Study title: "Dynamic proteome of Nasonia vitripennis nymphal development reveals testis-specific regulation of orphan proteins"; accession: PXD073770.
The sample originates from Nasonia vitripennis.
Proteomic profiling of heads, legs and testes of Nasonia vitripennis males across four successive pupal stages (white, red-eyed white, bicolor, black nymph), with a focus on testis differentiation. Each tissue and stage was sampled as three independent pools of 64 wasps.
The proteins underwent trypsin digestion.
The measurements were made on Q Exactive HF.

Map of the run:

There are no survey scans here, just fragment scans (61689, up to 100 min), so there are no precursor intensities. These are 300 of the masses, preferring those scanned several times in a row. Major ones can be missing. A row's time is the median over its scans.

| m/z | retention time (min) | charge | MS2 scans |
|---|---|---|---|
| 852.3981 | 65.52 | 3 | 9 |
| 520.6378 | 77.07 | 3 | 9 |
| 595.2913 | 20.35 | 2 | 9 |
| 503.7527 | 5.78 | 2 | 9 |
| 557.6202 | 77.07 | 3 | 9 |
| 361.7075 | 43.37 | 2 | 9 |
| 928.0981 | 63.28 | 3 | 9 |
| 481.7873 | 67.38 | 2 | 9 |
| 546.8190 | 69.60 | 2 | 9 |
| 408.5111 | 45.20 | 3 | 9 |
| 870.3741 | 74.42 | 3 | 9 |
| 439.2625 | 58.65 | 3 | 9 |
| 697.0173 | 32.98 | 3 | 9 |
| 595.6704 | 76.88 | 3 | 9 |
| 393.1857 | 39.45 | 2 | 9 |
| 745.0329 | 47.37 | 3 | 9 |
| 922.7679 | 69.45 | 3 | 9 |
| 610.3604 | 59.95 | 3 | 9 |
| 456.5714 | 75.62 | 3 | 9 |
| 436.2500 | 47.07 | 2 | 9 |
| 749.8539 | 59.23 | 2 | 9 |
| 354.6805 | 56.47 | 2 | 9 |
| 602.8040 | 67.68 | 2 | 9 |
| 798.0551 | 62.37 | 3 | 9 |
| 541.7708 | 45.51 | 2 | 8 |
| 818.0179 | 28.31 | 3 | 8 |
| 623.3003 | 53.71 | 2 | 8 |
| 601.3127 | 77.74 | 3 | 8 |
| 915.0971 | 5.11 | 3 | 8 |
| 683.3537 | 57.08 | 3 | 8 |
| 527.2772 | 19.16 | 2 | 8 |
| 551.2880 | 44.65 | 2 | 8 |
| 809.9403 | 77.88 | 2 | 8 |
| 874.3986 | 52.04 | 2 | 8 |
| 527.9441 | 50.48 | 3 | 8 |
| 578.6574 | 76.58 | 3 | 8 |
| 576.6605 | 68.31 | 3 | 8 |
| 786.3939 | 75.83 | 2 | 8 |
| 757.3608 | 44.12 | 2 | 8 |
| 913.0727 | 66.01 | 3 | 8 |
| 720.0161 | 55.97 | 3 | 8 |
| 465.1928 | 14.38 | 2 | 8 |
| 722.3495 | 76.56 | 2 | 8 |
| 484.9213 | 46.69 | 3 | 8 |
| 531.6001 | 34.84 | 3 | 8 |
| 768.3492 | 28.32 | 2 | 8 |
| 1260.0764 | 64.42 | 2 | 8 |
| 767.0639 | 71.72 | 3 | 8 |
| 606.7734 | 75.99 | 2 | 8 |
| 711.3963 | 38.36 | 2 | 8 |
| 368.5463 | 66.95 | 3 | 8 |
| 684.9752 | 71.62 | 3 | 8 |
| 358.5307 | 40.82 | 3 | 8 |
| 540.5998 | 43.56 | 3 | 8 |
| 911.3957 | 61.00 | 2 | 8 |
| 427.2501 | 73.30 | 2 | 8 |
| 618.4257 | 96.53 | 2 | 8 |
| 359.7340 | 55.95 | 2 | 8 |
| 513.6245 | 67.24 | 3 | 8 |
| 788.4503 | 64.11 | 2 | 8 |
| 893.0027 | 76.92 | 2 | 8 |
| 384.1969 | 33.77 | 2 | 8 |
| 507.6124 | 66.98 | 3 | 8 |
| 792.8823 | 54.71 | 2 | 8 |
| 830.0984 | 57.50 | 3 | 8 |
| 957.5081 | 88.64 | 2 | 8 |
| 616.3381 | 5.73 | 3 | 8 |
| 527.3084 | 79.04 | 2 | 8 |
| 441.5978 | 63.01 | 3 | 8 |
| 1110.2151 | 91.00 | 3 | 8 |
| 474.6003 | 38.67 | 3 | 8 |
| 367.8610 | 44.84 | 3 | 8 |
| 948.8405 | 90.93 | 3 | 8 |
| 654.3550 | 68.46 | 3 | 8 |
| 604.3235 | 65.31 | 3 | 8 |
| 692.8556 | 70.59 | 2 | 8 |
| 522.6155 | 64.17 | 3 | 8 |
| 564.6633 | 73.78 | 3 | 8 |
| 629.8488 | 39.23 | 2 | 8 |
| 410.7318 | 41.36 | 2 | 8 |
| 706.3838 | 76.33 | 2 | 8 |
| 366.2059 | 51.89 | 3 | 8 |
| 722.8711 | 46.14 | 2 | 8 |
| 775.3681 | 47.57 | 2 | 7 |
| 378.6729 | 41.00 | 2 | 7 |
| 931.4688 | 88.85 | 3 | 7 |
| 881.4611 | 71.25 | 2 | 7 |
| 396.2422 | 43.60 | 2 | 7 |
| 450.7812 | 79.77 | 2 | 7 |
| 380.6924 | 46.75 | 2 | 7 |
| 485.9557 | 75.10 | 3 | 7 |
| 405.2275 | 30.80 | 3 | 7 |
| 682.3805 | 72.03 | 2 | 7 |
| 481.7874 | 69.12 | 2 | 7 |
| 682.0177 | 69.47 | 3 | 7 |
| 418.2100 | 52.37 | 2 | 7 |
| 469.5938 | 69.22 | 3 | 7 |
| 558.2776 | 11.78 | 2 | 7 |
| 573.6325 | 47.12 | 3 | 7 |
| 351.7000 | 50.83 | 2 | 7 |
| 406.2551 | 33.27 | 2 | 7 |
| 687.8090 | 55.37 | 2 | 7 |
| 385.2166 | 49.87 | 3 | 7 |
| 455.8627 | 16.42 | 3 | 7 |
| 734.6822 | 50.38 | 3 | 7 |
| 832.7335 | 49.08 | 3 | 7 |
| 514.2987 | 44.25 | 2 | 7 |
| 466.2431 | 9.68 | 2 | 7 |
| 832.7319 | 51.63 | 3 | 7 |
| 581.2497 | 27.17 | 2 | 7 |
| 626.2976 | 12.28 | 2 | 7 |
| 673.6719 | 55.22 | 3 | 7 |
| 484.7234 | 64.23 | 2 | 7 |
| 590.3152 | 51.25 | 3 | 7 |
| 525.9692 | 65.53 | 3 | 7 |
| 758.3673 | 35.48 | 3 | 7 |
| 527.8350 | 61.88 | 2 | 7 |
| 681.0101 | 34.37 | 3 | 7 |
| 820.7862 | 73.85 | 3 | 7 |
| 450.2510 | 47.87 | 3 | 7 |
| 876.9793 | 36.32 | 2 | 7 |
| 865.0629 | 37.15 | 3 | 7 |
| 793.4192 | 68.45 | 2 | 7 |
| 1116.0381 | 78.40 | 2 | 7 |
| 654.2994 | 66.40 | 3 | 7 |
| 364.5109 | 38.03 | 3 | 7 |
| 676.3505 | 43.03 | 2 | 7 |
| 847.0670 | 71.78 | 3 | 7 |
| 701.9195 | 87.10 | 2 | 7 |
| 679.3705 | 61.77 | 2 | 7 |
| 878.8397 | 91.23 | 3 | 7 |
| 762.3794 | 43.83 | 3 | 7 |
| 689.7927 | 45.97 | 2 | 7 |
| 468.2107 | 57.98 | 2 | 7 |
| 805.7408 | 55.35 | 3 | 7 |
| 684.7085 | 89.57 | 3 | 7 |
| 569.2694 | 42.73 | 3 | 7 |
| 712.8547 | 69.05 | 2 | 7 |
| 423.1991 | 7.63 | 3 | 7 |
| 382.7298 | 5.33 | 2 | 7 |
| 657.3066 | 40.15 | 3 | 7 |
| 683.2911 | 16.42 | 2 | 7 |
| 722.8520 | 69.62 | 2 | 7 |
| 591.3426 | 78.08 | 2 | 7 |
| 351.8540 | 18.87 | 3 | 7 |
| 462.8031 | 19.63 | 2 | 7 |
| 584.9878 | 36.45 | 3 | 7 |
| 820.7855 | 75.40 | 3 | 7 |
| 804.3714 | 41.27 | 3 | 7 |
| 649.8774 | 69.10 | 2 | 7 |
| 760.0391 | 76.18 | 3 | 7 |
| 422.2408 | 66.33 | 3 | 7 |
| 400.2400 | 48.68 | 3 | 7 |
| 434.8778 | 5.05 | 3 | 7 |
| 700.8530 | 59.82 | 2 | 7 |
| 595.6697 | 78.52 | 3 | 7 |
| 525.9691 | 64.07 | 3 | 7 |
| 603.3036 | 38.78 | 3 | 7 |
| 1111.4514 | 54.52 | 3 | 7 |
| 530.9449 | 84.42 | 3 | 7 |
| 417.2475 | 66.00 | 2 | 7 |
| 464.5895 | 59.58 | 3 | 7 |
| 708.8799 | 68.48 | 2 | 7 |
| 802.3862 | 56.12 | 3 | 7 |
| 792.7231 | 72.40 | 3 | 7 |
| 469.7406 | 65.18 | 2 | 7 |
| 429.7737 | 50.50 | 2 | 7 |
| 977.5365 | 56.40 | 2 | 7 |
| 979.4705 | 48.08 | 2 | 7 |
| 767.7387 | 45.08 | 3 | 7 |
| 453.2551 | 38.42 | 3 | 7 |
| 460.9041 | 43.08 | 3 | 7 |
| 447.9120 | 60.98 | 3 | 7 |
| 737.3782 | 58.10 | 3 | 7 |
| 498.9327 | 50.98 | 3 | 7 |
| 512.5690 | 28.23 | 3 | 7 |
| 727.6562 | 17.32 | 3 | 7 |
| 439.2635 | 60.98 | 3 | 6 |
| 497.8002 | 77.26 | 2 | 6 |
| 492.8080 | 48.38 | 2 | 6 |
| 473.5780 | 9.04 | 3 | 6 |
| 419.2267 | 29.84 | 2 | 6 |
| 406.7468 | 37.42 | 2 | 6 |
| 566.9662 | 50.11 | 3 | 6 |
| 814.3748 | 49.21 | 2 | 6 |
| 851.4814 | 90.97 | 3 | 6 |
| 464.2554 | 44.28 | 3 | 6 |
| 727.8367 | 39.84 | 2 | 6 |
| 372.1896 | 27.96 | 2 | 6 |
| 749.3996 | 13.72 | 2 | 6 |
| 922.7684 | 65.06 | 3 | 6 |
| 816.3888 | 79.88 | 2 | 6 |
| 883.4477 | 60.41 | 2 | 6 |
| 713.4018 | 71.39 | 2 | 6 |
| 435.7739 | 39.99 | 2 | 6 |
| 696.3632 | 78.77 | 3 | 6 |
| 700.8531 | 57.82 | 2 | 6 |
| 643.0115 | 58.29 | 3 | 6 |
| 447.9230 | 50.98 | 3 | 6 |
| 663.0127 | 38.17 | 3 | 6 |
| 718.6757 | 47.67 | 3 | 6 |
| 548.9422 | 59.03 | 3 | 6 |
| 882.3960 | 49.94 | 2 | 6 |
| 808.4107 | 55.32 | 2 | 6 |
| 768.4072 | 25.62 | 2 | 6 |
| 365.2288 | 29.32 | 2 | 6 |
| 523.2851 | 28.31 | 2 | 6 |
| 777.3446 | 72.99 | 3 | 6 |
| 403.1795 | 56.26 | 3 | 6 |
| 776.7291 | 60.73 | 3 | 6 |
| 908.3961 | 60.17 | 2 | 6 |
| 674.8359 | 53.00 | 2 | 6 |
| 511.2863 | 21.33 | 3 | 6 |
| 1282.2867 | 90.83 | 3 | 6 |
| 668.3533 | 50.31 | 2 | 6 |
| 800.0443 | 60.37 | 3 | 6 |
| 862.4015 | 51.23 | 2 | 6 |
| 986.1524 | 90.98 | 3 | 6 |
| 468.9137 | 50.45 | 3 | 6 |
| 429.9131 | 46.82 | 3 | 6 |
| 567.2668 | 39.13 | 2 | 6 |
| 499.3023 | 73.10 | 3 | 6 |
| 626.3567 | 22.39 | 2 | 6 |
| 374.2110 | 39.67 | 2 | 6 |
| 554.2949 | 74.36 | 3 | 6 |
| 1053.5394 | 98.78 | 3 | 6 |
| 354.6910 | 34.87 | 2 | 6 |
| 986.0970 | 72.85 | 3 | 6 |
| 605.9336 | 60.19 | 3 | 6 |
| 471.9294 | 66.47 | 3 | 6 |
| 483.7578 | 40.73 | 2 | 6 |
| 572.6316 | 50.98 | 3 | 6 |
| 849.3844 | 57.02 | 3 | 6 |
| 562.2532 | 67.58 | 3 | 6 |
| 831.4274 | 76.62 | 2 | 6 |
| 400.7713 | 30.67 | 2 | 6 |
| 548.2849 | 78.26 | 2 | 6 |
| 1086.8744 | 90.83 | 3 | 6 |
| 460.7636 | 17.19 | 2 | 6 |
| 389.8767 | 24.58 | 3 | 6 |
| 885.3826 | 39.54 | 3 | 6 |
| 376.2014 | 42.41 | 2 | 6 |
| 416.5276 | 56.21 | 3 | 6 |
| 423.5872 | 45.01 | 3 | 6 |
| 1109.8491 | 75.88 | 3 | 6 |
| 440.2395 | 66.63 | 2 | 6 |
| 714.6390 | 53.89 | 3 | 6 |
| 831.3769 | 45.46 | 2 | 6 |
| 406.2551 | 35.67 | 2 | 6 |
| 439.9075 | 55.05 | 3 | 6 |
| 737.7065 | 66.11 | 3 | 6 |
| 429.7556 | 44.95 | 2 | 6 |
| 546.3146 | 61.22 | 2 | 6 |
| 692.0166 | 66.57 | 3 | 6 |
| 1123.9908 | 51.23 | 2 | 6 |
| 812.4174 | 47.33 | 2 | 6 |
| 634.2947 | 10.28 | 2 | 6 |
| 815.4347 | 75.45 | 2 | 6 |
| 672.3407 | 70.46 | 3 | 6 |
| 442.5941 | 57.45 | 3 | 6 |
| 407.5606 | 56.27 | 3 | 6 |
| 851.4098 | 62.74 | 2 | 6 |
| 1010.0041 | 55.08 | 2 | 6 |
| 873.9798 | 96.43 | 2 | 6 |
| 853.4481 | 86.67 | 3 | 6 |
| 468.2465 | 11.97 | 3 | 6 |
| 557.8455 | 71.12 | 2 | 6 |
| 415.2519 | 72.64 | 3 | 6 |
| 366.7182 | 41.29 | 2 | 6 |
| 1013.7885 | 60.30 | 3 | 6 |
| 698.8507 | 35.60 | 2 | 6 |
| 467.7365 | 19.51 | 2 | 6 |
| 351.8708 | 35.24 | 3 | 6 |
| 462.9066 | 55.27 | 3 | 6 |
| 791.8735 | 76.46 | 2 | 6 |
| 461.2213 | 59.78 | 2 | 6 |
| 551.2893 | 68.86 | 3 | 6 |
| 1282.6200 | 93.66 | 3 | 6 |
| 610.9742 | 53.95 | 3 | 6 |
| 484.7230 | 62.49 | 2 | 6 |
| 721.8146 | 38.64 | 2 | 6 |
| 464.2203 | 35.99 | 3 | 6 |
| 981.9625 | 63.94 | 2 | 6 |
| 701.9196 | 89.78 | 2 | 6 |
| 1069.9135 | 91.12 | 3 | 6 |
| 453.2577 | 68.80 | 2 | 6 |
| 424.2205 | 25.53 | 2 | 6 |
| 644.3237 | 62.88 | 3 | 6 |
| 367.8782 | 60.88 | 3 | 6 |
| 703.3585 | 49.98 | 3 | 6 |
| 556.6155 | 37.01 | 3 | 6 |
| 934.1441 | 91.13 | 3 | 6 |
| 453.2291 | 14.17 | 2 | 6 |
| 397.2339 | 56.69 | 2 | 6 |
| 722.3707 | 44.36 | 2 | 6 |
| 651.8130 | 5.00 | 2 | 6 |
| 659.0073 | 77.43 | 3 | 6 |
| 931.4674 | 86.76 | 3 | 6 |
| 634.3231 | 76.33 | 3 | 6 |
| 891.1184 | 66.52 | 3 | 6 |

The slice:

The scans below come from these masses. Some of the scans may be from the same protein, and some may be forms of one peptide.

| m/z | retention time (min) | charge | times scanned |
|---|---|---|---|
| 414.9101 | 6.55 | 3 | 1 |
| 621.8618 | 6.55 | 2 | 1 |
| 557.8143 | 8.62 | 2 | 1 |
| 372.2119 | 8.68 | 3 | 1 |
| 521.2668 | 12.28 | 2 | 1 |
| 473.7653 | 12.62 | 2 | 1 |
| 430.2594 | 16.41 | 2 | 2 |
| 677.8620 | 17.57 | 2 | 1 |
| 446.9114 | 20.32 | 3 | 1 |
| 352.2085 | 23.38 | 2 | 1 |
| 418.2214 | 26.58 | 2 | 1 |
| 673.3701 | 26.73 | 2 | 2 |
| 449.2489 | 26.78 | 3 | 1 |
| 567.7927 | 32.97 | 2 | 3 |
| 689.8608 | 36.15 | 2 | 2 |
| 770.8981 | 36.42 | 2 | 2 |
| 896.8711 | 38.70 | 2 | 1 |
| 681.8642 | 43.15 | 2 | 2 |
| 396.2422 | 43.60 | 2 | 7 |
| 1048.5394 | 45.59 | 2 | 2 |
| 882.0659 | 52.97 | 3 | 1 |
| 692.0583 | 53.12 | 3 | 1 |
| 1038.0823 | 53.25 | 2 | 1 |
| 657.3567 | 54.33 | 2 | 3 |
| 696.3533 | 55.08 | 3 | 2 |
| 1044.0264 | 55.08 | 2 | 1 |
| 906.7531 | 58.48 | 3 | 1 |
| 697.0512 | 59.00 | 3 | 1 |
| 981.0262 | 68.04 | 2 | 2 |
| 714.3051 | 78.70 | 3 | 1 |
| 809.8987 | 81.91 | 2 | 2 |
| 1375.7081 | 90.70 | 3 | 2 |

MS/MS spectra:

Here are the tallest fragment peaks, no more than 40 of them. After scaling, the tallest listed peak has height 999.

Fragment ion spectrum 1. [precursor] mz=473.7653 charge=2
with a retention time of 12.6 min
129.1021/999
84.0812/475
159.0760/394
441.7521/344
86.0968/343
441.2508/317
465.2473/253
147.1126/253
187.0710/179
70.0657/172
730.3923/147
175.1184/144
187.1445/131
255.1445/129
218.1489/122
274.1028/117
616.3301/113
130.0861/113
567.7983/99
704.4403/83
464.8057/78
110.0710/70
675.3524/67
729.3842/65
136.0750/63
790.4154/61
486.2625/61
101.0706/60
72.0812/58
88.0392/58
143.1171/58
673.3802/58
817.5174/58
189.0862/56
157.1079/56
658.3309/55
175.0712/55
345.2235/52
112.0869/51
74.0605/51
Candidate sequences:
- RYIQNPR - 0.98
Protein: T-complex protein 1 subunit gamma (A0A7M6UMW5)
Fragment annotation:
86.10 → imm. L/I
465.25 → precursor-NH3++
70.07 → imm. P
175.12 → y1+
255.14 → y2-NH3+
675.35 → b5+
136.08 → imm. Y
790.42 → y6+
101.07 → imm. Q
157.11 → y1-H2O+
658.33 → b5-NH3+
112.09 → imm. R-NH3

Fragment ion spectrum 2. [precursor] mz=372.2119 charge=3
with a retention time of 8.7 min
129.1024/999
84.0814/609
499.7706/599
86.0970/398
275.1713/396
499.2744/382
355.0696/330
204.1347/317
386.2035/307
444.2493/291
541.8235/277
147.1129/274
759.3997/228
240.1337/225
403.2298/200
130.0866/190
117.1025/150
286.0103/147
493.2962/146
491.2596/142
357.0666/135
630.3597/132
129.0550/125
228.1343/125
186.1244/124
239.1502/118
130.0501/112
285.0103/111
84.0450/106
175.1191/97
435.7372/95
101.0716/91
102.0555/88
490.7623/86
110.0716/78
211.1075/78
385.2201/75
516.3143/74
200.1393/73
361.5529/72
Candidate sequences:
- VQKENIQAGK - 0.99
Protein: T-complex protein 1 subunit gamma (A0A7M6UMW5)
Fragment annotation:
129.10 → y1-H2O+
84.08 → imm. K-NH3
499.77 → y9-NH3++
86.10 → imm. L/I
275.17 → y3+
499.27 → y9-H2O++
204.13 → y2+
386.20 → y4-NH3+
444.25 → y8++
147.11 → y1+
759.40 → y7+
403.23 → y4+
130.09 → y1-NH3+
630.36 → y6+
228.13 → b2+
186.12 → y2-H2O+
84.05 → imm. E-H2O
435.74 → y8-NH3++
101.07 → imm. Q
102.06 → imm. E
211.11 → b2-NH3+
385.22 → y4-H2O+
516.31 → y5+
200.14 → a2+

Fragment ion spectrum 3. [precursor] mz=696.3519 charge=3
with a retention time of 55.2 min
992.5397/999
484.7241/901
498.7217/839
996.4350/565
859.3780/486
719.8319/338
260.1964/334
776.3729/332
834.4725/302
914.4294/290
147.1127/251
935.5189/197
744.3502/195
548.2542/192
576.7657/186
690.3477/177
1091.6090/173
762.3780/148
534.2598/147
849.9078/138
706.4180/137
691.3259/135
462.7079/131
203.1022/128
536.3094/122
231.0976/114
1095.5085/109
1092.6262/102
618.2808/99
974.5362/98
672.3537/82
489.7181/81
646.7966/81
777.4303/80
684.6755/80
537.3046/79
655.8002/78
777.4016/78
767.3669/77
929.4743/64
Candidate sequences:
- TEELRDDHVGTGAGLFEIK - 0.99
Protein: T-complex protein 1 subunit gamma (A0A7M6UMW5)
Fragment annotation:
992.54 → y10+
498.72 → b8++
996.44 → b8+
859.38 → b7+
719.83 → b14++
260.20 → y2+
776.37 → b15++
834.47 → y8+
914.43 → b17++
147.11 → y1+
935.52 → y9+
744.35 → b6+
548.25 → b9++
576.77 → b10++
690.35 → precursor-H2O+++
1091.61 → y11+
849.91 → b16++
706.42 → y6+
691.33 → b13++
203.10 → a2+
536.31 → y4+
231.10 → b2+
1095.51 → b9+
618.28 → b11-H2O++
974.54 → y10-H2O+
672.35 → y13++
489.72 → b8-H2O++
646.80 → b12-H2O++
537.30 → y11-H2O++
655.80 → b12++
767.37 → b15-H2O++

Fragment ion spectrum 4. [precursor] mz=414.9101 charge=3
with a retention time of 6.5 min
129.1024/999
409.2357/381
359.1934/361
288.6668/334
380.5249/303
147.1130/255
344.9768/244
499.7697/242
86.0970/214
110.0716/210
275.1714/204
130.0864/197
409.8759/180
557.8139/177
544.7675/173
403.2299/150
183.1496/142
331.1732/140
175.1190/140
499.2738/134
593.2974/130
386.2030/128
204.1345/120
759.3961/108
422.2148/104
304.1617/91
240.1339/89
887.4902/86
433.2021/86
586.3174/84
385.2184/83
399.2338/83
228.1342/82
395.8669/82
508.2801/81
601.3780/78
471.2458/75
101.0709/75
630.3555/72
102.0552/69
Relative to scan 2, the neutral mass is about 128.09 Da heavier. The peaks in common include that scan's y1+, y2+, y3+, y4+, y6+ and y7+.
Candidate sequences:
- KVQKENIQAGK - 0.99
Protein: T-complex protein 1 subunit gamma (A0A7M6UMW5)
Fragment annotation:
129.10 → y1-H2O+
409.24 → precursor-NH3+++
147.11 → y1+
499.77 → y9-NH3++
86.10 → imm. L/I
275.17 → y3+
130.09 → y1-NH3+
557.81 → y10++
403.23 → y4+
499.27 → y9-H2O++
386.20 → y4-NH3+
204.13 → y2+
759.40 → y7+
887.49 → y8+
385.22 → y4-H2O+
508.28 → y9++
101.07 → imm. Q
630.36 → y6+
102.06 → imm. E

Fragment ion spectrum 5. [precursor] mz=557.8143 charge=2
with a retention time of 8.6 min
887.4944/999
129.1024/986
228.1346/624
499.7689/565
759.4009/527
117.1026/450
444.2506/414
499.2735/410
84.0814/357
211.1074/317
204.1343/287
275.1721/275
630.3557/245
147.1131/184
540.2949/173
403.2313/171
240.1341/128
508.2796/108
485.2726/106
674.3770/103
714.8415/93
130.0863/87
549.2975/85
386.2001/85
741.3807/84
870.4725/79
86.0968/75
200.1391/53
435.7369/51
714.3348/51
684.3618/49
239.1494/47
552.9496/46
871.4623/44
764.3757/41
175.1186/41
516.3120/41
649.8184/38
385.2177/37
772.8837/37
The same neutral mass as scan 2, in a different charge state and at about the same time. Shared peaks include scan 2's y1+, y2+, y3+, y4+, y5+, y6+, y7+ and y8++.
Candidate sequences:
- VQKENIQAGK - 0.99
Protein: T-complex protein 1 subunit gamma (A0A7M6UMW5)
Fragment annotation:
887.49 → y8+
129.10 → y1-H2O+
228.13 → b2+
499.77 → y9-NH3++
759.40 → y7+
444.25 → y8++
499.27 → y9-H2O++
84.08 → imm. K-NH3
211.11 → b2-NH3+
204.13 → y2+
275.17 → y3+
630.36 → y6+
147.11 → y1+
403.23 → y4+
508.28 → y9++
485.27 → b4+
130.09 → y1-NH3+
549.30 → precursor-NH3++
386.20 → y4-NH3+
870.47 → y8-NH3+
86.10 → imm. L/I
200.14 → a2+
435.74 → y8-NH3++
516.31 → y5+
385.22 → y4-H2O+

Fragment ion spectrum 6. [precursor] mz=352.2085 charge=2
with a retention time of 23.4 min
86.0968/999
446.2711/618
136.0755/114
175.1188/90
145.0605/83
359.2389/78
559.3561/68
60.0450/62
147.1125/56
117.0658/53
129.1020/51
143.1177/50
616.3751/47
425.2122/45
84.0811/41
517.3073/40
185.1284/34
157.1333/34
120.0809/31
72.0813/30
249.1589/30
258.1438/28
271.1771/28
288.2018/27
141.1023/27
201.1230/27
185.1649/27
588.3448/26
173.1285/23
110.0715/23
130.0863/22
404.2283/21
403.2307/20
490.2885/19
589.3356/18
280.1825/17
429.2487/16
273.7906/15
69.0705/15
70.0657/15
Candidate sequences:
- SGISAIR - 0.99
Protein: T-complex protein 1 subunit gamma (A0A7M6UMW5)
Fragment annotation:
86.10 → imm. L/I
446.27 → y4+
175.12 → y1+
145.06 → b2+
359.24 → y3+
559.36 → y5+
60.05 → a1+
117.07 → a2+
616.38 → y6+
185.13 → int. AI
157.13 → int. AI-CO
258.14 → b3+
271.18 → y2-NH3+
288.20 → y2+
201.12 → int. IS
173.13 → int. IS-CO
280.18 → y5++
429.25 → y4-NH3+

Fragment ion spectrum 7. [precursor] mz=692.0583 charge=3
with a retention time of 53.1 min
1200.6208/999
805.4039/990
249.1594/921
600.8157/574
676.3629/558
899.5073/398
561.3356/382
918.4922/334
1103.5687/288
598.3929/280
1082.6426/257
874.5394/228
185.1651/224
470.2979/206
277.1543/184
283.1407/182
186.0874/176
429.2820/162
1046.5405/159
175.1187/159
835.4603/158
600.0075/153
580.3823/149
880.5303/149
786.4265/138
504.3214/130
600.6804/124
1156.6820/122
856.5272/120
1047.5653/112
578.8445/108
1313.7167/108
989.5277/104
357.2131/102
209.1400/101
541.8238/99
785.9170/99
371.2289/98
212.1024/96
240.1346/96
Candidate sequences:
- YIKVEKLPGGAIEDSSVLR - 0.99
Protein: T-complex protein 1 subunit gamma (A0A7M6UMW5)
Fragment annotation:
1200.62 → y12+
805.40 → y7+
249.16 → a2+
600.82 → y12++
676.36 → y6+
899.51 → y17++
561.34 → y5+
918.49 → y8+
1103.57 → y11+
874.54 → b7+
470.30 → int. IKVE
277.15 → b2+
283.14 → int. PGGA
186.09 → int. GGA
1046.54 → y10+
175.12 → y1+
835.46 → y16++
600.01 → y17+++
504.32 → b4+
1156.68 → b11+
856.53 → b7-H2O+
578.84 → b11++
1313.72 → y13+
989.53 → y9+
357.21 → int. KVE
785.92 → y15++
371.23 → int. EKL
212.10 → int. PGG

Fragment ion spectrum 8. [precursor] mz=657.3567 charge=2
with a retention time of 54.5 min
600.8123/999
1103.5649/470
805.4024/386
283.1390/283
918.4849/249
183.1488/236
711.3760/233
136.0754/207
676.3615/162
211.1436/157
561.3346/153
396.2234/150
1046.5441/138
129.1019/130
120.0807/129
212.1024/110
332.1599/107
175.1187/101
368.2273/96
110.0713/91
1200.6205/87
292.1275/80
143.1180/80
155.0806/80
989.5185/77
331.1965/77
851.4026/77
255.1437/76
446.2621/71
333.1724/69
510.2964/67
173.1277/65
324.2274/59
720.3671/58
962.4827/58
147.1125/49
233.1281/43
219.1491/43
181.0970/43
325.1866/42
Relative to scan 7, the neutral mass is about 760.45 Da lighter. The peaks in common include that scan's y6+, y7+, y8+, y9+, y10+, y11+, y12+ and y12++. Shifted by that mass: that scan's b11+ to 396.22 (b5+ here).
Candidate sequences:
- LPGGAIEDSSVLR - 0.99
Protein: T-complex protein 1 subunit gamma (A0A7M6UMW5)
Fragment annotation:
600.81 → y12++
1103.56 → y11+
805.40 → y7+
283.14 → int. PGGA
918.48 → y8+
183.15 → a2+
676.36 → y6+
211.14 → b2+
561.33 → y5+
396.22 → b5+
1046.54 → y10+
212.10 → int. PGG
175.12 → y1+
368.23 → a5+
1200.62 → y12+
155.08 → int. PG
989.52 → y9+
325.19 → b4+

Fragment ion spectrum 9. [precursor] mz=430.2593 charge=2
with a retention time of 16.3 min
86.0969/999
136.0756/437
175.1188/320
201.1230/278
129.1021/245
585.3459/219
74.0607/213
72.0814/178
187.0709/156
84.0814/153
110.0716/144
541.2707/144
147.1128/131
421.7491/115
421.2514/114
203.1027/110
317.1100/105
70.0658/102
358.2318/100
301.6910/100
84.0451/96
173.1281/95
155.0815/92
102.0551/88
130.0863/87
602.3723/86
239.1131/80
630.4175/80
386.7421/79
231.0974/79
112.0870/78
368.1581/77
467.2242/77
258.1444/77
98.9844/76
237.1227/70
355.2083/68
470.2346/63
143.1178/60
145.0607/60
Compared with scan 6, the neutral mass is about 156.10 Da heavier. The peaks in common include that scan's b2+, b3+ and y1+. Shifted by that mass, divided by the ion's charge: scan 6's y4+ to 602.37 (y5+ here), y5++ to 358.23 (y6++ here).
Candidate sequences:
- SGISAIRR - 0.98
Protein: T-complex protein 1 subunit gamma (A0A7M6UMW5)
Fragment annotation:
86.10 → imm. L/I
175.12 → y1+
585.35 → y5-NH3+
421.75 → precursor-NH3++
421.25 → precursor-H2O++
358.23 → y6++
301.69 → y5++
602.37 → y5+
386.74 → y7++
112.09 → imm. R-NH3
258.14 → b3+
145.06 → b2+

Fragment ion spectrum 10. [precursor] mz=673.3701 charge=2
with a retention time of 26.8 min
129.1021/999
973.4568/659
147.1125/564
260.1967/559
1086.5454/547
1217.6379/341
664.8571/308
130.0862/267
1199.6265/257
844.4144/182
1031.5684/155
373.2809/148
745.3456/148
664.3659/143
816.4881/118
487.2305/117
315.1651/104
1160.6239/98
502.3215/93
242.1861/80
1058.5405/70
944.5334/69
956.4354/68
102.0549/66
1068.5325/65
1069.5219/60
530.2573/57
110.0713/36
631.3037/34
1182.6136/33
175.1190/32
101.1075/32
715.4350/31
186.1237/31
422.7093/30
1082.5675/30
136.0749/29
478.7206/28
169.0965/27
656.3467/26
Candidate sequences:
- KGESQTNVEILK - 0.99
Protein: T-complex protein 1 subunit gamma (A0A7M6UMW5)
Fragment annotation:
129.10 → y1-H2O+
973.46 → b9+
147.11 → y1+
260.20 → y2+
1086.55 → b10+
1217.64 → y11+
664.86 → precursor-NH3++
130.09 → y1-NH3+
1199.63 → b11+
844.41 → b8+
1031.57 → y9+
373.28 → y3+
745.35 → b7+
664.37 → precursor-H2O++
816.49 → y7+
487.23 → b9++
315.17 → b3+
1160.62 → y10+
502.32 → y4+
242.19 → y2-H2O+
1058.54 → a10+
944.53 → y8+
956.44 → b9-NH3+
102.05 → imm. E
1068.53 → b10-H2O+
1069.52 → b10-NH3+
530.26 → b5+
631.30 → b6+
1182.61 → b11-NH3+
101.11 → a1+
715.44 → y6+
186.12 → b2+
422.71 → b8++
478.72 → b9-NH3++
169.10 → b2-NH3+

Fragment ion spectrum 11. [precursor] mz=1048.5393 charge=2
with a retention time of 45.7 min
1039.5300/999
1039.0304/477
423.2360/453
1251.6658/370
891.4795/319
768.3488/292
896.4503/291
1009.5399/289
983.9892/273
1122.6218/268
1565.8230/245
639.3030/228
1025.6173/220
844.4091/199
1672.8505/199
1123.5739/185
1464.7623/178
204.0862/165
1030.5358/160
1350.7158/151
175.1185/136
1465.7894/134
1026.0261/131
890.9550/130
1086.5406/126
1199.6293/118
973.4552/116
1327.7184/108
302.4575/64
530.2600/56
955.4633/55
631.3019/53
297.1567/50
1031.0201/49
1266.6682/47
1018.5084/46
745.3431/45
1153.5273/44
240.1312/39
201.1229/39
Candidate sequences:
- KGESQTNVEILKETDFTR as its M+1 isotope - 0.99
Protein: T-complex protein 1 subunit gamma (A0A7M6UMW5)
Fragment annotation:
1039.53 → precursor-NH3++
1039.03 → precursor-H2O++
423.24 → y3+
1251.67 → y10+
768.35 → y6+
896.45 → y7+
1009.54 → y8+
983.99 → y17++
1122.62 → y9+
1565.82 → y13+
639.30 → y5+
844.41 → b8+
1672.85 → b15+
1464.76 → y12+
1350.72 → y11+
175.12 → y1+
890.96 → y15++
1086.54 → b10+
1199.63 → b11+
973.46 → b9+
1327.72 → b12+
530.26 → b5+
955.46 → y16++
631.30 → b6+
297.16 → b3-H2O+
745.34 → b7+

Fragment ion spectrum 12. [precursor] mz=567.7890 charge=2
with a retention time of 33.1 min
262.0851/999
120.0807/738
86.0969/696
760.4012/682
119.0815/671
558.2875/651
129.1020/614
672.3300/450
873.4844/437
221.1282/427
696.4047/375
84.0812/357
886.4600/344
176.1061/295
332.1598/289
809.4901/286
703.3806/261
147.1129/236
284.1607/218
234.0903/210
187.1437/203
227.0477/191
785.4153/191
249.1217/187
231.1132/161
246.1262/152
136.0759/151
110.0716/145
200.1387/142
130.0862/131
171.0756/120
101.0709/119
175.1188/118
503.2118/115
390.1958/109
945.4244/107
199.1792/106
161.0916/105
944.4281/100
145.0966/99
Candidate sequences:
- FTTINPANEK - 0.90
Protein: Aldehyde dehydrogenase domain-containing protein (100119724, A0A7M7QAD0)
Fragment annotation:
120.08 → imm. F
86.10 → imm. L/I
558.29 → y5+
129.10 → y1-H2O+
672.33 → y6+
221.13 → a2+
84.08 → imm. K-NH3
886.46 → y8+
332.16 → b3-H2O+
147.11 → y1+
785.42 → y7+
249.12 → b2+
231.11 → b2-H2O+
130.09 → y1-NH3+
390.20 → y3+

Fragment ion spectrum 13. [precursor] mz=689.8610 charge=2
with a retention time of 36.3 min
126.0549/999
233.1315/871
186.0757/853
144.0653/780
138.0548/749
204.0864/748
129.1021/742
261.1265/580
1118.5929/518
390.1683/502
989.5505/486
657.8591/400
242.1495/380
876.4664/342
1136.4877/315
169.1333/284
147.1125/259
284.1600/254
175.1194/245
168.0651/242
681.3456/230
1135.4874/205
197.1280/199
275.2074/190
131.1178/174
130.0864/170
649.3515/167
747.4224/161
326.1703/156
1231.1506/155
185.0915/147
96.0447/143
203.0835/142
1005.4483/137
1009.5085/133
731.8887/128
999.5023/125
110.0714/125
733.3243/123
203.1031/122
Candidate sequences:
- M[+15.9949]LELEEETIKK - 0.99
Protein: T-complex protein 1 subunit gamma (A0A7M6UMW5)
Fragment annotation:
233.13 → a2+
129.10 → y1-H2O+
261.13 → b2+
1118.59 → y9+
390.17 → b3+
989.55 → y8+
657.86 → precursor-CH4SO++
876.47 → y7+
147.11 → y1+
681.35 → precursor-NH3++
197.13 → b2-CH4SO+
275.21 → y2+
130.09 → y1-NH3+
747.42 → y6+
326.17 → b3-CH4SO+

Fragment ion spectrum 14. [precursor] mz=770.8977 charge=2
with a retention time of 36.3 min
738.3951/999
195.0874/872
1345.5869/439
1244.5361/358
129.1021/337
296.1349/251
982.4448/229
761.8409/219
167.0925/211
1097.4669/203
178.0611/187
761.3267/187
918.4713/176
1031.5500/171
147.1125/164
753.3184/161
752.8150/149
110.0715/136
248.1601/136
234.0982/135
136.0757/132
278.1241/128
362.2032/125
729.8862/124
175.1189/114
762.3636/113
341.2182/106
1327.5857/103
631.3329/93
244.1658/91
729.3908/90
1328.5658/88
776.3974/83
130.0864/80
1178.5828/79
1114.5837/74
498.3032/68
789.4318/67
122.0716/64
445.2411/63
Candidate sequences:
- KEDLKDM[+15.9949]EIYIK - 0.45
Protein: Pre-mRNA cleavage complex 2 protein Pcf11 (A0A7M7QDL6), if the peptide is right
Fragment annotation:
129.10 → y1-H2O+
147.11 → y1+
136.08 → imm. Y
729.39 → b6+
130.09 → y1-NH3+
Probably co-isolated: GHTFDSNC[+57.0215]MTLTR/2 at m/z 770.34, with y1+ 175.12, b2+ 195.09, b3+ 296.13, y8+ 982.44, y9+ 1097.47, y10+ 1244.54, y11+ 1345.59

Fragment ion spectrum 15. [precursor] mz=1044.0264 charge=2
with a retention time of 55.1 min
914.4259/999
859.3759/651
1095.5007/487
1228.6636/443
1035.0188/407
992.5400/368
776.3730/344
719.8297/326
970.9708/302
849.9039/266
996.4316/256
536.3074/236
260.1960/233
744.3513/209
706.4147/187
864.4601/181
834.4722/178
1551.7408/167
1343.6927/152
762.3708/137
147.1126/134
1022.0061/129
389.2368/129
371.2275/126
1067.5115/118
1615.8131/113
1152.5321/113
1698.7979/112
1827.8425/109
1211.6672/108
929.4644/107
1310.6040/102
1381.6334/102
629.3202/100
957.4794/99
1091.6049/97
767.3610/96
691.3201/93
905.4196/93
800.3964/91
Same neutral mass as scan 3, in a different charge state and at about the same time. The peaks in common include that scan's b17++, y1+, y2+, y4+, y6+, y8+, y10+ and y11+.
Candidate sequences:
- TEELRDDHVGTGAGLFEIK - 0.99
Protein: T-complex protein 1 subunit gamma (A0A7M6UMW5)
Fragment annotation:
914.43 → b17++
859.38 → b7+
1095.50 → b9+
1228.66 → y12+
1035.02 → precursor-H2O++
992.54 → y10+
776.37 → b15++
719.83 → b14++
970.97 → b18++
849.90 → b16++
996.43 → b8+
536.31 → y4+
260.20 → y2+
744.35 → b6+
706.41 → y6+
864.46 → y16++
834.47 → y8+
1551.74 → b15+
1343.69 → y13+
147.11 → y1+
389.24 → y3+
371.23 → y3-H2O+
1067.51 → a9+
1152.53 → b10+
1698.80 → b16+
1827.84 → b17+
1310.60 → b12+
1381.63 → b13+
629.32 → b5+
1091.60 → y11+
767.36 → b15-H2O++
691.32 → b13++
905.42 → b17-H2O++

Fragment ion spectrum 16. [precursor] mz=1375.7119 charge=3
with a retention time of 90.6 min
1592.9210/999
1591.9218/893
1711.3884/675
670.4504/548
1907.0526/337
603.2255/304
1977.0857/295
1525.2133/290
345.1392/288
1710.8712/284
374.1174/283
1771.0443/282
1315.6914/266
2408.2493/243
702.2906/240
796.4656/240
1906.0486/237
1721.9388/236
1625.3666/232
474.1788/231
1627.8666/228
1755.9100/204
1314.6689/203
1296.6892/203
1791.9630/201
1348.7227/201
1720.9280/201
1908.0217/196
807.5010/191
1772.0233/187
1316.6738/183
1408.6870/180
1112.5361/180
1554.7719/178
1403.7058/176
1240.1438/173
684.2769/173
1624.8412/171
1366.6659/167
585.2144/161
Candidate sequences:
- TQDEEVGDGTTSVIVLAGEMLAN[+0.9840]AEPFLEQGLHPTVIIK as its M+2 isotope - 0.85
Protein: T-complex protein 1 subunit gamma (A0A7M6UMW5)
Fragment annotation:
1592.92 → y14+ 13C
1591.92 → y14+
1711.39 → y33++
670.45 → y6+
1907.05 → y17+
603.23 → b5+
345.14 → b3+
374.12 → int. DEE
2408.25 → y22+
702.29 → b6+
796.47 → y14++
1625.37 → y31++
474.18 → b4+
1296.69 → y24++
807.50 → y7+
1240.14 → y23++
684.28 → b6-H2O+
585.21 → b5-H2O+

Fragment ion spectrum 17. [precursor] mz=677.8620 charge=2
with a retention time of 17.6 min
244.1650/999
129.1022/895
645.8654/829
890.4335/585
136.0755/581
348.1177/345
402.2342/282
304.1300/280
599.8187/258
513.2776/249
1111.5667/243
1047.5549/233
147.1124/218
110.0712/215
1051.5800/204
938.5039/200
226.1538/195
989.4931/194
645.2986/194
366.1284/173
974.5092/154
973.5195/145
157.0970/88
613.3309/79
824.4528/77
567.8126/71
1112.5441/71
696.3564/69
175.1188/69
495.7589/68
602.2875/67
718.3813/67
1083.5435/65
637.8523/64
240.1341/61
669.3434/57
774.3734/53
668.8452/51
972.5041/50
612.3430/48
Candidate sequences:
- GVM[+15.9949]LNKDVTHPK - 0.99
Protein: T-complex protein 1 subunit gamma (A0A7M6UMW5)
Fragment annotation:
244.17 → y2+
129.10 → a2+
304.13 → b3+
599.82 → y10++
1111.57 → b10+
1047.55 → b10-CH4SO+
147.11 → y1+
110.07 → imm. H
1051.58 → y9+
938.50 → y8+
226.15 → y2-H2O+
974.51 → b9+
157.10 → b2+
824.45 → y7+
567.81 → y10-CH4SO++
696.36 → y6+
240.13 → b3-CH4SO+
669.34 → precursor-NH3++
774.37 → b7+
668.85 → precursor-H2O++

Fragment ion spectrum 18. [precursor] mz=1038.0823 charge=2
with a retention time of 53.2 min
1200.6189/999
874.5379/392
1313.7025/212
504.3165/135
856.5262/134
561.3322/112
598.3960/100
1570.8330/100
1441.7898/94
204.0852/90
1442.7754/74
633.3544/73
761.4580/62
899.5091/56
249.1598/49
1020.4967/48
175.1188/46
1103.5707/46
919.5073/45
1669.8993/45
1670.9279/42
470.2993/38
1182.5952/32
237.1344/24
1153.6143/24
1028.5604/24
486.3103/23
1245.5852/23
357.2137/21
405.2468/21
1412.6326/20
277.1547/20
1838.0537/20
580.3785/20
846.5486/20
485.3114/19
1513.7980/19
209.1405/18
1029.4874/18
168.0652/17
Candidate sequences:
- YIKVEKLPGGAIEDSSVLR as its M+1 isotope - 0.99
Protein: T-complex protein 1 subunit gamma (A0A7M6UMW5)
Fragment annotation:
1200.62 → y12+
874.54 → b7+
1313.70 → y13+
504.32 → b4+
856.53 → b7-H2O+
561.33 → y5+
1570.83 → y15+
1441.79 → y14+
633.35 → b5+
761.46 → b6+
899.51 → y17++
249.16 → a2+
175.12 → y1+
1103.57 → y11+
1669.90 → y16+
470.30 → int. IKVE
1182.60 → y12-H2O+
1028.56 → precursor-H2O++
486.31 → b4-H2O+
357.21 → int. KVE
405.25 → b3+
277.15 → b2+
1513.80 → b14+

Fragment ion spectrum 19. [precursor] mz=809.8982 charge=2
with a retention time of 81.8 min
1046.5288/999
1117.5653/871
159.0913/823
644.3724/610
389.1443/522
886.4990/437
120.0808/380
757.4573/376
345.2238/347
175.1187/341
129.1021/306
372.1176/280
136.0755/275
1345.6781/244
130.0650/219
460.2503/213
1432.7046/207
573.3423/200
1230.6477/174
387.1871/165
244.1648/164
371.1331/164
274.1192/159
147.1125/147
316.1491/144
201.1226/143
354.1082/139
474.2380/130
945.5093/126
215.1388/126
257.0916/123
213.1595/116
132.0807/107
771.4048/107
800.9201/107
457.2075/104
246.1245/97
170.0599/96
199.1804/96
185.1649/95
Candidate sequences:
- WSDLAC[+57.0215]EIALDAVR - 0.99
Protein: T-complex protein 1 subunit gamma (A0A7M6UMW5)
Fragment annotation:
1046.53 → y9+
1117.57 → y10+
159.09 → imm. W
644.37 → y6+
389.14 → b3+
886.50 → y8+
757.46 → y7+
345.22 → y3+
175.12 → y1+
1345.68 → y12+
460.25 → y4+
1432.70 → y13+
1230.65 → y11+
387.19 → int. SDLA
371.13 → b3-H2O+
274.12 → b2+
316.15 → int. SDL
246.12 → a2+

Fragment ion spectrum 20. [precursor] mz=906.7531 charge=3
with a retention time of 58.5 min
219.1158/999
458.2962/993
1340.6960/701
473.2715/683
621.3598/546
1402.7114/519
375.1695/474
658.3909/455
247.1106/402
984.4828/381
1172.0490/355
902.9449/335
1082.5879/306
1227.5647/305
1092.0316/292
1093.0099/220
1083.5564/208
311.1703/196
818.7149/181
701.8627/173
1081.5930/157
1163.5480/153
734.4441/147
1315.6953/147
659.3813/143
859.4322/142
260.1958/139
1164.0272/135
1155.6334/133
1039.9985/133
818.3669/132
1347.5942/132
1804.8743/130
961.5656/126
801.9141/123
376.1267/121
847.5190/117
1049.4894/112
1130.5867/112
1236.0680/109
Candidate sequences: no confident match
Seems to contain ions of: M[+15.9949]VQC[+57.0215]SQYSDSISC[+57.0215]GHNIIYPTLK/3 at m/z 906.41, with b2+ 247.11, y2+ 260.20, b3+ 375.17, y4+ 458.30, y5+ 621.36, y6+ 734.44, y8+ 961.57, y12+ 1402.71

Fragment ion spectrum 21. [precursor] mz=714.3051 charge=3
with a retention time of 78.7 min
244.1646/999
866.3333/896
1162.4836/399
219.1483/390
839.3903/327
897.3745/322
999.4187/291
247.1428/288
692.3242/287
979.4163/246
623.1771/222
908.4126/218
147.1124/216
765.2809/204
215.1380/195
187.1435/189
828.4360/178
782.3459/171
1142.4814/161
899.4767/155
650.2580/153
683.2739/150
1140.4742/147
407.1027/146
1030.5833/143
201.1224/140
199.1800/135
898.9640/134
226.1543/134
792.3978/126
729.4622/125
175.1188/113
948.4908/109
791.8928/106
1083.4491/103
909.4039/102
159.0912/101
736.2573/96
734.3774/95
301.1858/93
Candidate sequences:
- KIGDDYFC[+57.0215]YITDC[+57.0215]MDPK - 0.99
Protein: T-complex protein 1 subunit gamma (A0A7M6UMW5)
Fragment annotation:
244.16 → y2+
866.33 → y7+
1162.48 → b9+
839.39 → b7+
999.42 → b8+
692.32 → b6+
979.42 → y8+
147.11 → y1+
765.28 → y6+
215.14 → int. IT
187.14 → int. IT-CO
1142.48 → y9+
650.26 → y5+
407.10 → int. DC[+57.0215]M
226.15 → y2-H2O+

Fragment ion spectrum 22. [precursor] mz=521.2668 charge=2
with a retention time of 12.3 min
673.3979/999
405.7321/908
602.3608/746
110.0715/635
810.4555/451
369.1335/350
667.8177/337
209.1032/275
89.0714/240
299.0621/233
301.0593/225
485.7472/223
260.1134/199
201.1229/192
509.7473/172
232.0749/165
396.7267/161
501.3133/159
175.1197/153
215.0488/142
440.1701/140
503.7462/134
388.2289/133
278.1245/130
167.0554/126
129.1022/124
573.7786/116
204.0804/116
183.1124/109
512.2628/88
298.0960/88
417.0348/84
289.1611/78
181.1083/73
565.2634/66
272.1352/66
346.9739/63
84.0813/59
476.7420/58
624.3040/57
Candidate sequences:
- AC[+57.0215]HATIVNR - 0.99
Protein: T-complex protein 1 subunit gamma (A0A7M6UMW5)
Fragment annotation:
673.40 → y6+
405.73 → y7++
602.36 → y5+
110.07 → imm. H
810.46 → y7+
369.13 → b3+
209.10 → int. HA
485.75 → y8++
232.07 → b2+
396.73 → y7-H2O++
501.31 → y4+
175.12 → y1+
440.17 → b4+
388.23 → y3+
204.08 → a2+
512.26 → precursor-H2O++
298.10 → int. C[+57.0215]H
289.16 → y2+
181.11 → int. HA-CO
272.14 → y2-NH3+
476.74 → y8-H2O++

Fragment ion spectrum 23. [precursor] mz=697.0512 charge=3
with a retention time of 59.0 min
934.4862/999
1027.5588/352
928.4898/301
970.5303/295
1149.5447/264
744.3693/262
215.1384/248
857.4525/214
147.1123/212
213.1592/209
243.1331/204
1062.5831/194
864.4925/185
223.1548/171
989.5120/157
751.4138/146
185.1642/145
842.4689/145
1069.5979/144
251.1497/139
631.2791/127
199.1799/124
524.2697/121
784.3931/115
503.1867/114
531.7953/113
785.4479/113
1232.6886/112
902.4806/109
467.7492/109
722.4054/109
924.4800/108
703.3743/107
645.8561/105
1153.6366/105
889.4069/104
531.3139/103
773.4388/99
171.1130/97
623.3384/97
Candidate sequences:
- KIC[+57.0215]NDIIAVKPDVVFTEK - 0.99
Protein: T-complex protein 1 subunit gamma (A0A7M6UMW5)
Fragment annotation:
934.49 → y8+
1027.56 → b9+
928.49 → b8+
744.37 → b6+
857.45 → b7+
147.11 → y1+
1062.58 → y9+
631.28 → b5+
524.27 → y4+
503.19 → int. IC[+57.0215]ND
531.80 → y9++
1232.69 → y11+
467.75 → y8++
722.41 → y6+
924.48 → y16++
171.11 → int. AV
623.34 → y5+

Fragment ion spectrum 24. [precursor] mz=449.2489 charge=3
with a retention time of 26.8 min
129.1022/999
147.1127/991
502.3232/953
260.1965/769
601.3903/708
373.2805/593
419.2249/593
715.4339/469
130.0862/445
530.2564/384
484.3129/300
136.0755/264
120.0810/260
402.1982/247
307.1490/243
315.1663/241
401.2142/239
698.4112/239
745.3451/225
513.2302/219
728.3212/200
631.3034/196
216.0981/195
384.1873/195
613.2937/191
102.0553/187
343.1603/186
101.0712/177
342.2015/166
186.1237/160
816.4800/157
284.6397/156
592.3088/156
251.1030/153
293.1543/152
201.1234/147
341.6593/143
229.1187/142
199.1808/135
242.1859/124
Same neutral mass as scan 10, in a different charge state and at about the same time. The peaks in common include that scan's b6+, b7+, y1+, y2+, y3+, y4+, y6+ and y7+.
Candidate sequences:
- KGESQTNVEILK - 0.99
Protein: T-complex protein 1 subunit gamma (A0A7M6UMW5)
Fragment annotation:
129.10 → y1-H2O+
147.11 → y1+
502.32 → y4+
260.20 → y2+
601.39 → y5+
373.28 → y3+
715.43 → y6+
130.09 → y1-NH3+
530.26 → b5+
484.31 → y4-H2O+
402.20 → b4+
307.15 → b6-H2O++
315.17 → b3+
698.41 → y6-NH3+
745.35 → b7+
513.23 → b5-NH3+
728.32 → b7-NH3+
631.30 → b6+
216.10 → int. SQ
384.19 → b4-H2O+
613.29 → b6-H2O+
102.06 → imm. E
343.16 → int. NVE
101.07 → imm. Q
342.20 → int. VEI
186.12 → b2+
816.48 → y7+
201.12 → int. VE-CO
229.12 → int. VE
242.19 → y2-H2O+

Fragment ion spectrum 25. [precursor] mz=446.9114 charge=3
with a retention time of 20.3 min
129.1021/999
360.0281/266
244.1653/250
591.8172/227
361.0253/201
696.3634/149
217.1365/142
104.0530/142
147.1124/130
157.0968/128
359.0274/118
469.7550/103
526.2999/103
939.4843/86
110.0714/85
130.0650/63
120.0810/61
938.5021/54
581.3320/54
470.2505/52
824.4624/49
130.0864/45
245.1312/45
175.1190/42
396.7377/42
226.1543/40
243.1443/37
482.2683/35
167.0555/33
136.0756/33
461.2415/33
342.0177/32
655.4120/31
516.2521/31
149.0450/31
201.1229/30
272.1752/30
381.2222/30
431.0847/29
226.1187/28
Relative to scan 17, this peptide measures about 16.00 Da lighter. Shared peaks include scan 17's b2+, y1+, y2+, y6+, y7+ and y8+. Shifted by that mass, divided by the ion's charge: scan 17's y10++ to 591.82.
Candidate sequences:
- GVMLNKDVTHPK - 0.99
Protein: T-complex protein 1 subunit gamma (A0A7M6UMW5)
Fragment annotation:
129.10 → a2+
244.17 → y2+
591.82 → y10++
696.36 → y6+
217.14 → int. ML-CO
104.05 → imm. M
147.11 → y1+
157.10 → b2+
469.76 → y8++
526.30 → y9++
110.07 → imm. H
938.50 → y8+
581.33 → y5+
824.46 → y7+
130.09 → y1-NH3+
245.13 → int. ML
226.15 → y2-H2O+
243.14 → int. NK
482.27 → y4+
461.24 → y8-NH3++
201.12 → int. VT
381.22 → y3+

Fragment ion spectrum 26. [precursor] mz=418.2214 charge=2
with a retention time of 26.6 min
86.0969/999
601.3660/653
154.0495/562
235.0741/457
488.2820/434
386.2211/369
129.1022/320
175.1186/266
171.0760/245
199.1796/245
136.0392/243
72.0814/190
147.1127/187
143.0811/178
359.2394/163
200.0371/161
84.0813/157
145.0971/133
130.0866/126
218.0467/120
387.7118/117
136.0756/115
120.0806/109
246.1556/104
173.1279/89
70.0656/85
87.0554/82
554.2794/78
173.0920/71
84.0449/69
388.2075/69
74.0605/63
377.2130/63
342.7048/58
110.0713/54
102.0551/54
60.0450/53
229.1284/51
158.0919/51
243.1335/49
Candidate sequences:
- SM[+15.9949]IEIAR - 0.99
Protein: T-complex protein 1 subunit gamma (A0A7M6UMW5)
Fragment annotation:
86.10 → imm. L/I
601.37 → y5+
235.07 → b2+
488.28 → y4+
386.22 → precursor-CH4SO++
175.12 → y1+
171.08 → b2-CH4SO+
359.24 → y3+
246.16 → y2+
84.04 → imm. E-H2O
102.06 → imm. E
60.05 → a1+
229.13 → y2-NH3+
158.09 → y1-NH3+
243.13 → int. IE

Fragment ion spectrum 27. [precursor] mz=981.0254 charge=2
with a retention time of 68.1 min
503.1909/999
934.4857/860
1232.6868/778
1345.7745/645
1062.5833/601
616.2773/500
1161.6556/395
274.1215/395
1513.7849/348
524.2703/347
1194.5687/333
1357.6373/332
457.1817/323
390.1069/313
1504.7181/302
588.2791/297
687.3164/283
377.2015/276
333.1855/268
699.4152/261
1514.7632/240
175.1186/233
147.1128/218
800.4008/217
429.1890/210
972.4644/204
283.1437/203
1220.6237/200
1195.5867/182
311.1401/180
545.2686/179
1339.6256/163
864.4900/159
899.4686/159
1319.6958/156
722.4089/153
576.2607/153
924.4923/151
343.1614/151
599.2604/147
Relative to scan 23, this peptide measures about 128.10 Da lighter. Recurring here: scan 23's y1+, y4+, y6+, y8+, y9+, y11+ and y16++. Moved by the same mass: that scan's b5+ to 503.19 (b4+ here), b6+ to 616.28 (b5+ here), b8+ to 800.40 (b7+ here), b9+ to 899.47 (b8+ here).
Candidate sequences:
- IC[+57.0215]NDIIAVKPDVVFTEK - 0.99
Protein: T-complex protein 1 subunit gamma (A0A7M6UMW5)
Fragment annotation:
503.19 → b4+
934.49 → y8+
1232.69 → y11+
1345.77 → y12+
1062.58 → y9+
616.28 → b5+
1161.66 → y10+
274.12 → b2+
524.27 → y4+
390.11 → int. C[+57.0215]ND
588.28 → a5+
377.20 → y3+
147.11 → y1+
800.40 → b7+
899.47 → b8+
722.41 → y6+
924.49 → y16++
343.16 → int. NDI

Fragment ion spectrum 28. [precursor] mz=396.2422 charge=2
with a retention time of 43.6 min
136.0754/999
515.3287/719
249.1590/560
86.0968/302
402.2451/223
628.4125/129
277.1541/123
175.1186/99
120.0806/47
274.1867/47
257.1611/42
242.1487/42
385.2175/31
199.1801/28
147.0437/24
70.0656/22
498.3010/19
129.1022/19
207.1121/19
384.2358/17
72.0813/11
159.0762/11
Candidate sequences:
- YLVAGLR - 0.90
Protein: GCF C-terminal domain-containing protein (A0A7M7LL52)
Fragment annotation:
136.08 → imm. Y
515.33 → y5+
249.16 → a2+
86.10 → imm. L/I
628.41 → y6+
277.15 → b2+
175.12 → y1+
242.15 → int. AGL
498.30 → y5-NH3+
72.08 → imm. V

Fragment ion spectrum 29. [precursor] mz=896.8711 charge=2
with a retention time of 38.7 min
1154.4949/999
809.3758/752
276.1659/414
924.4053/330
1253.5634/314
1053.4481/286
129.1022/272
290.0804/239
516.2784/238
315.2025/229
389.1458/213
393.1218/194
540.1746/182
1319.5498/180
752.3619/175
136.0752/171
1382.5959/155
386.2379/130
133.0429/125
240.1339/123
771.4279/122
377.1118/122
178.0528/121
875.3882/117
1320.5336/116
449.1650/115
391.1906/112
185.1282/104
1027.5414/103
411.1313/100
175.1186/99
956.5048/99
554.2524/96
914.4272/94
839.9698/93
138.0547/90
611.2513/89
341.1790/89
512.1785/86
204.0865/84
Candidate sequences:
- YSC[+57.0215]EVTEDGPTYDTR - 0.99
Protein: Ig-like domain-containing protein (A0A7M7QE21)
Fragment annotation:
1154.49 → y10+
809.38 → y7+
276.17 → y2+
924.41 → y8+
1253.56 → y11+
1053.45 → y9+
290.08 → int. C[+57.0215]E
389.15 → int. C[+57.0215]EV
393.12 → b3-H2O+
540.17 → b4+
752.36 → y6+
136.08 → imm. Y
1382.60 → y12+
133.04 → imm. C(cam)
377.11 → int. SC[+57.0215]E
391.19 → y3+
411.13 → b3+
175.12 → y1+
554.25 → y4+
512.18 → a4+

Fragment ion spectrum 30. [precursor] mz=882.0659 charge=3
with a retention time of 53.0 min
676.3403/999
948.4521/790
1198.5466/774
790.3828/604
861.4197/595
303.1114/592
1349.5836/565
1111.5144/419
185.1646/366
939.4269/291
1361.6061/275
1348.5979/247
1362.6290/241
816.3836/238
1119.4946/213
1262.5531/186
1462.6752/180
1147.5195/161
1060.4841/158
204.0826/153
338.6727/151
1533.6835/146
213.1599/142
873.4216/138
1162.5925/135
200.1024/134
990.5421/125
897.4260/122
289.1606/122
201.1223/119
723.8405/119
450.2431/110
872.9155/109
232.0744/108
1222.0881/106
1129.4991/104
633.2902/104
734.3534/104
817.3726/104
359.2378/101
Candidate sequences: no confident match

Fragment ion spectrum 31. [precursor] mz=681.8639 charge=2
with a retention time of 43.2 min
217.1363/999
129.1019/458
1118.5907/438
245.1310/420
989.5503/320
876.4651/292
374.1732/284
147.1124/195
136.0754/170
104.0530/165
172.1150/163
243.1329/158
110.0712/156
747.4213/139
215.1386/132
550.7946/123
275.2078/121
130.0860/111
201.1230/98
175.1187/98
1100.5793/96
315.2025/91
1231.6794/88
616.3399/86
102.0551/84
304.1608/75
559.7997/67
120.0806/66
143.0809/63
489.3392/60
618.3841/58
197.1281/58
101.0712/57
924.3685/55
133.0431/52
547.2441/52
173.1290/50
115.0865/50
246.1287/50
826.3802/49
Against scan 13, this peptide measures about 15.99 Da lighter. Shared peaks include that scan's y1+, y2+, y6+, y7+, y8+ and y9+. Shifted by that mass: that scan's b2+ to 245.13, b3+ to 374.17.
Candidate sequences:
- MLELEEETIKK - 0.99
Protein: T-complex protein 1 subunit gamma (A0A7M6UMW5)
Fragment annotation:
217.14 → a2+
129.10 → y1-H2O+
1118.59 → y9+
245.13 → b2+
989.55 → y8+
876.47 → y7+
374.17 → b3+
147.11 → y1+
104.05 → imm. M
243.13 → int. LE
747.42 → y6+
215.14 → int. TI
550.79 → y9-H2O++
275.21 → y2+
130.09 → y1-NH3+
1100.58 → y9-H2O+
1231.68 → y10+
616.34 → y10++
102.06 → imm. E
559.80 → y9++
489.34 → y4+
618.38 → y5+
197.13 → int. TI-H2O

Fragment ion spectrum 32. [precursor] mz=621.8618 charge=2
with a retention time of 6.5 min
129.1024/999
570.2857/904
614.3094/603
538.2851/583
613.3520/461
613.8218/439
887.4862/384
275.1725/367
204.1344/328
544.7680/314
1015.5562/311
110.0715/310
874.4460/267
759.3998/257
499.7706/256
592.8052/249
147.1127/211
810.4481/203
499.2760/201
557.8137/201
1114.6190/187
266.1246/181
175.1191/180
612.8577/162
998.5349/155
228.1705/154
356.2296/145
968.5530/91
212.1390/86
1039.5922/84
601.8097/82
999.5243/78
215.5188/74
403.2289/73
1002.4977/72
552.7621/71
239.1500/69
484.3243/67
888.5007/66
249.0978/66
Same neutral mass as scan 4, in a different charge state and at about the same time. Shared peaks include that scan's y1+, y2+, y3+, y4+, y7+ and y10++.
Candidate sequences:
- KVQKENIQAGK - 0.99
Protein: T-complex protein 1 subunit gamma (A0A7M6UMW5)
Fragment annotation:
129.10 → y1-H2O+
613.35 → precursor-NH3++
275.17 → y3+
204.13 → y2+
1015.56 → y9+
759.40 → y7+
499.77 → y9-NH3++
147.11 → y1+
499.28 → y9-H2O++
557.81 → y10++
1114.62 → y10+
612.86 → precursor-H2O++
998.53 → y9-NH3+
228.17 → b2+
356.23 → b3+
968.55 → b8+
1039.59 → b9+
403.23 → y4+
484.32 → b4+

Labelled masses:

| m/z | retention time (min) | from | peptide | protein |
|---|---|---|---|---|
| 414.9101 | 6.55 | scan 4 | KVQKENIQAGK | T-complex protein 1 subunit gamma (A0A7M6UMW5) |
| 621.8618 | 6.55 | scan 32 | KVQKENIQAGK | T-complex protein 1 subunit gamma (A0A7M6UMW5) |
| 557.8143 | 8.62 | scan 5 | VQKENIQAGK | T-complex protein 1 subunit gamma (A0A7M6UMW5) |
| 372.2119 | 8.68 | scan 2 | VQKENIQAGK | T-complex protein 1 subunit gamma (A0A7M6UMW5) |
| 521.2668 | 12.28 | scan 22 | AC[+57.0215]HATIVNR | T-complex protein 1 subunit gamma (A0A7M6UMW5) |
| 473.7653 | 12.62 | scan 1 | RYIQNPR | T-complex protein 1 subunit gamma (A0A7M6UMW5) |
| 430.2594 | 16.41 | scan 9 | SGISAIRR | T-complex protein 1 subunit gamma (A0A7M6UMW5) |
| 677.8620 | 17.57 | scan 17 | GVM[+15.9949]LNKDVTHPK | T-complex protein 1 subunit gamma (A0A7M6UMW5) |
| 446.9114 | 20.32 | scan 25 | GVMLNKDVTHPK | T-complex protein 1 subunit gamma (A0A7M6UMW5) |
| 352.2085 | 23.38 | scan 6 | SGISAIR | T-complex protein 1 subunit gamma (A0A7M6UMW5) |
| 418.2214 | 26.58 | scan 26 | SM[+15.9949]IEIAR | T-complex protein 1 subunit gamma (A0A7M6UMW5) |
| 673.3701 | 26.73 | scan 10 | KGESQTNVEILK | T-complex protein 1 subunit gamma (A0A7M6UMW5) |
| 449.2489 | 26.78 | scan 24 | KGESQTNVEILK | T-complex protein 1 subunit gamma (A0A7M6UMW5) |
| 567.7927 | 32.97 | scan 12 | FTTINPANEK | Aldehyde dehydrogenase domain-containing protein (A0A7M7QAD0) |
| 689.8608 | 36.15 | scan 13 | M[+15.9949]LELEEETIKK | T-complex protein 1 subunit gamma (A0A7M6UMW5) |
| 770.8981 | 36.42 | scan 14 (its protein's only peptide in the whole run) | KEDLKDM[+15.9949]EIYIK (only a guess) | Pre-mRNA cleavage complex 2 protein Pcf11 (A0A7M7QDL6), if the peptide is right (rests on one peptide) |
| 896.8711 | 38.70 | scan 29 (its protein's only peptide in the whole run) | YSC[+57.0215]EVTEDGPTYDTR | Ig-like domain-containing protein (A0A7M7QE21) (rests on one peptide) |
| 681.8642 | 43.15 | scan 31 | MLELEEETIKK | T-complex protein 1 subunit gamma (A0A7M6UMW5) |
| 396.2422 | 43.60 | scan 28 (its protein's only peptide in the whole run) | YLVAGLR | GCF C-terminal domain-containing protein (A0A7M7LL52) (rests on one peptide) |
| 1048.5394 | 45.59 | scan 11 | KGESQTNVEILKETDFTR as its M+1 isotope | T-complex protein 1 subunit gamma (A0A7M6UMW5) |
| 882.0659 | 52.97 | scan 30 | unassigned | - |
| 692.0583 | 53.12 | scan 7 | YIKVEKLPGGAIEDSSVLR | T-complex protein 1 subunit gamma (A0A7M6UMW5) |
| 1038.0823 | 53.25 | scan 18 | YIKVEKLPGGAIEDSSVLR as its M+1 isotope | T-complex protein 1 subunit gamma (A0A7M6UMW5) |
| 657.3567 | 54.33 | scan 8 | LPGGAIEDSSVLR | T-complex protein 1 subunit gamma (A0A7M6UMW5) |
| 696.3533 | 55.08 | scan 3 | TEELRDDHVGTGAGLFEIK | T-complex protein 1 subunit gamma (A0A7M6UMW5) |
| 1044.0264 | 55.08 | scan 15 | TEELRDDHVGTGAGLFEIK | T-complex protein 1 subunit gamma (A0A7M6UMW5) |
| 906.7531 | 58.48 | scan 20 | unassigned | - |
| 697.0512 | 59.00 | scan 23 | KIC[+57.0215]NDIIAVKPDVVFTEK | T-complex protein 1 subunit gamma (A0A7M6UMW5) |
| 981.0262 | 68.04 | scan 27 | IC[+57.0215]NDIIAVKPDVVFTEK | T-complex protein 1 subunit gamma (A0A7M6UMW5) |
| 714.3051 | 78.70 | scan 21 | KIGDDYFC[+57.0215]YITDC[+57.0215]MDPK | T-complex protein 1 subunit gamma (A0A7M6UMW5) |
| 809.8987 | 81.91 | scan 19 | WSDLAC[+57.0215]EIALDAVR | T-complex protein 1 subunit gamma (A0A7M6UMW5) |
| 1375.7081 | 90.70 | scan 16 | TQDEEVGDGTTSVIVLAGEMLAN[+0.9840]AEPFLEQGLHPTVIIK as its M+2 isotope | T-complex protein 1 subunit gamma (A0A7M6UMW5) |

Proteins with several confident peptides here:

- Scans 1, 2, 3, 4, 5, 6, 7, 8, 9, 10, 11, 13, 15, 16, 17, 18, 19, 21, 22, 23, 24, 25, 26, 27, 31 and 32: 19 peptides of T-complex protein 1 subunit gamma (A0A7M6UMW5). These scans cover residues 23-33, 81-126, 171-184, 201-231, 234-240, 252-297, 310-317 and 329-373 of its 550 residues.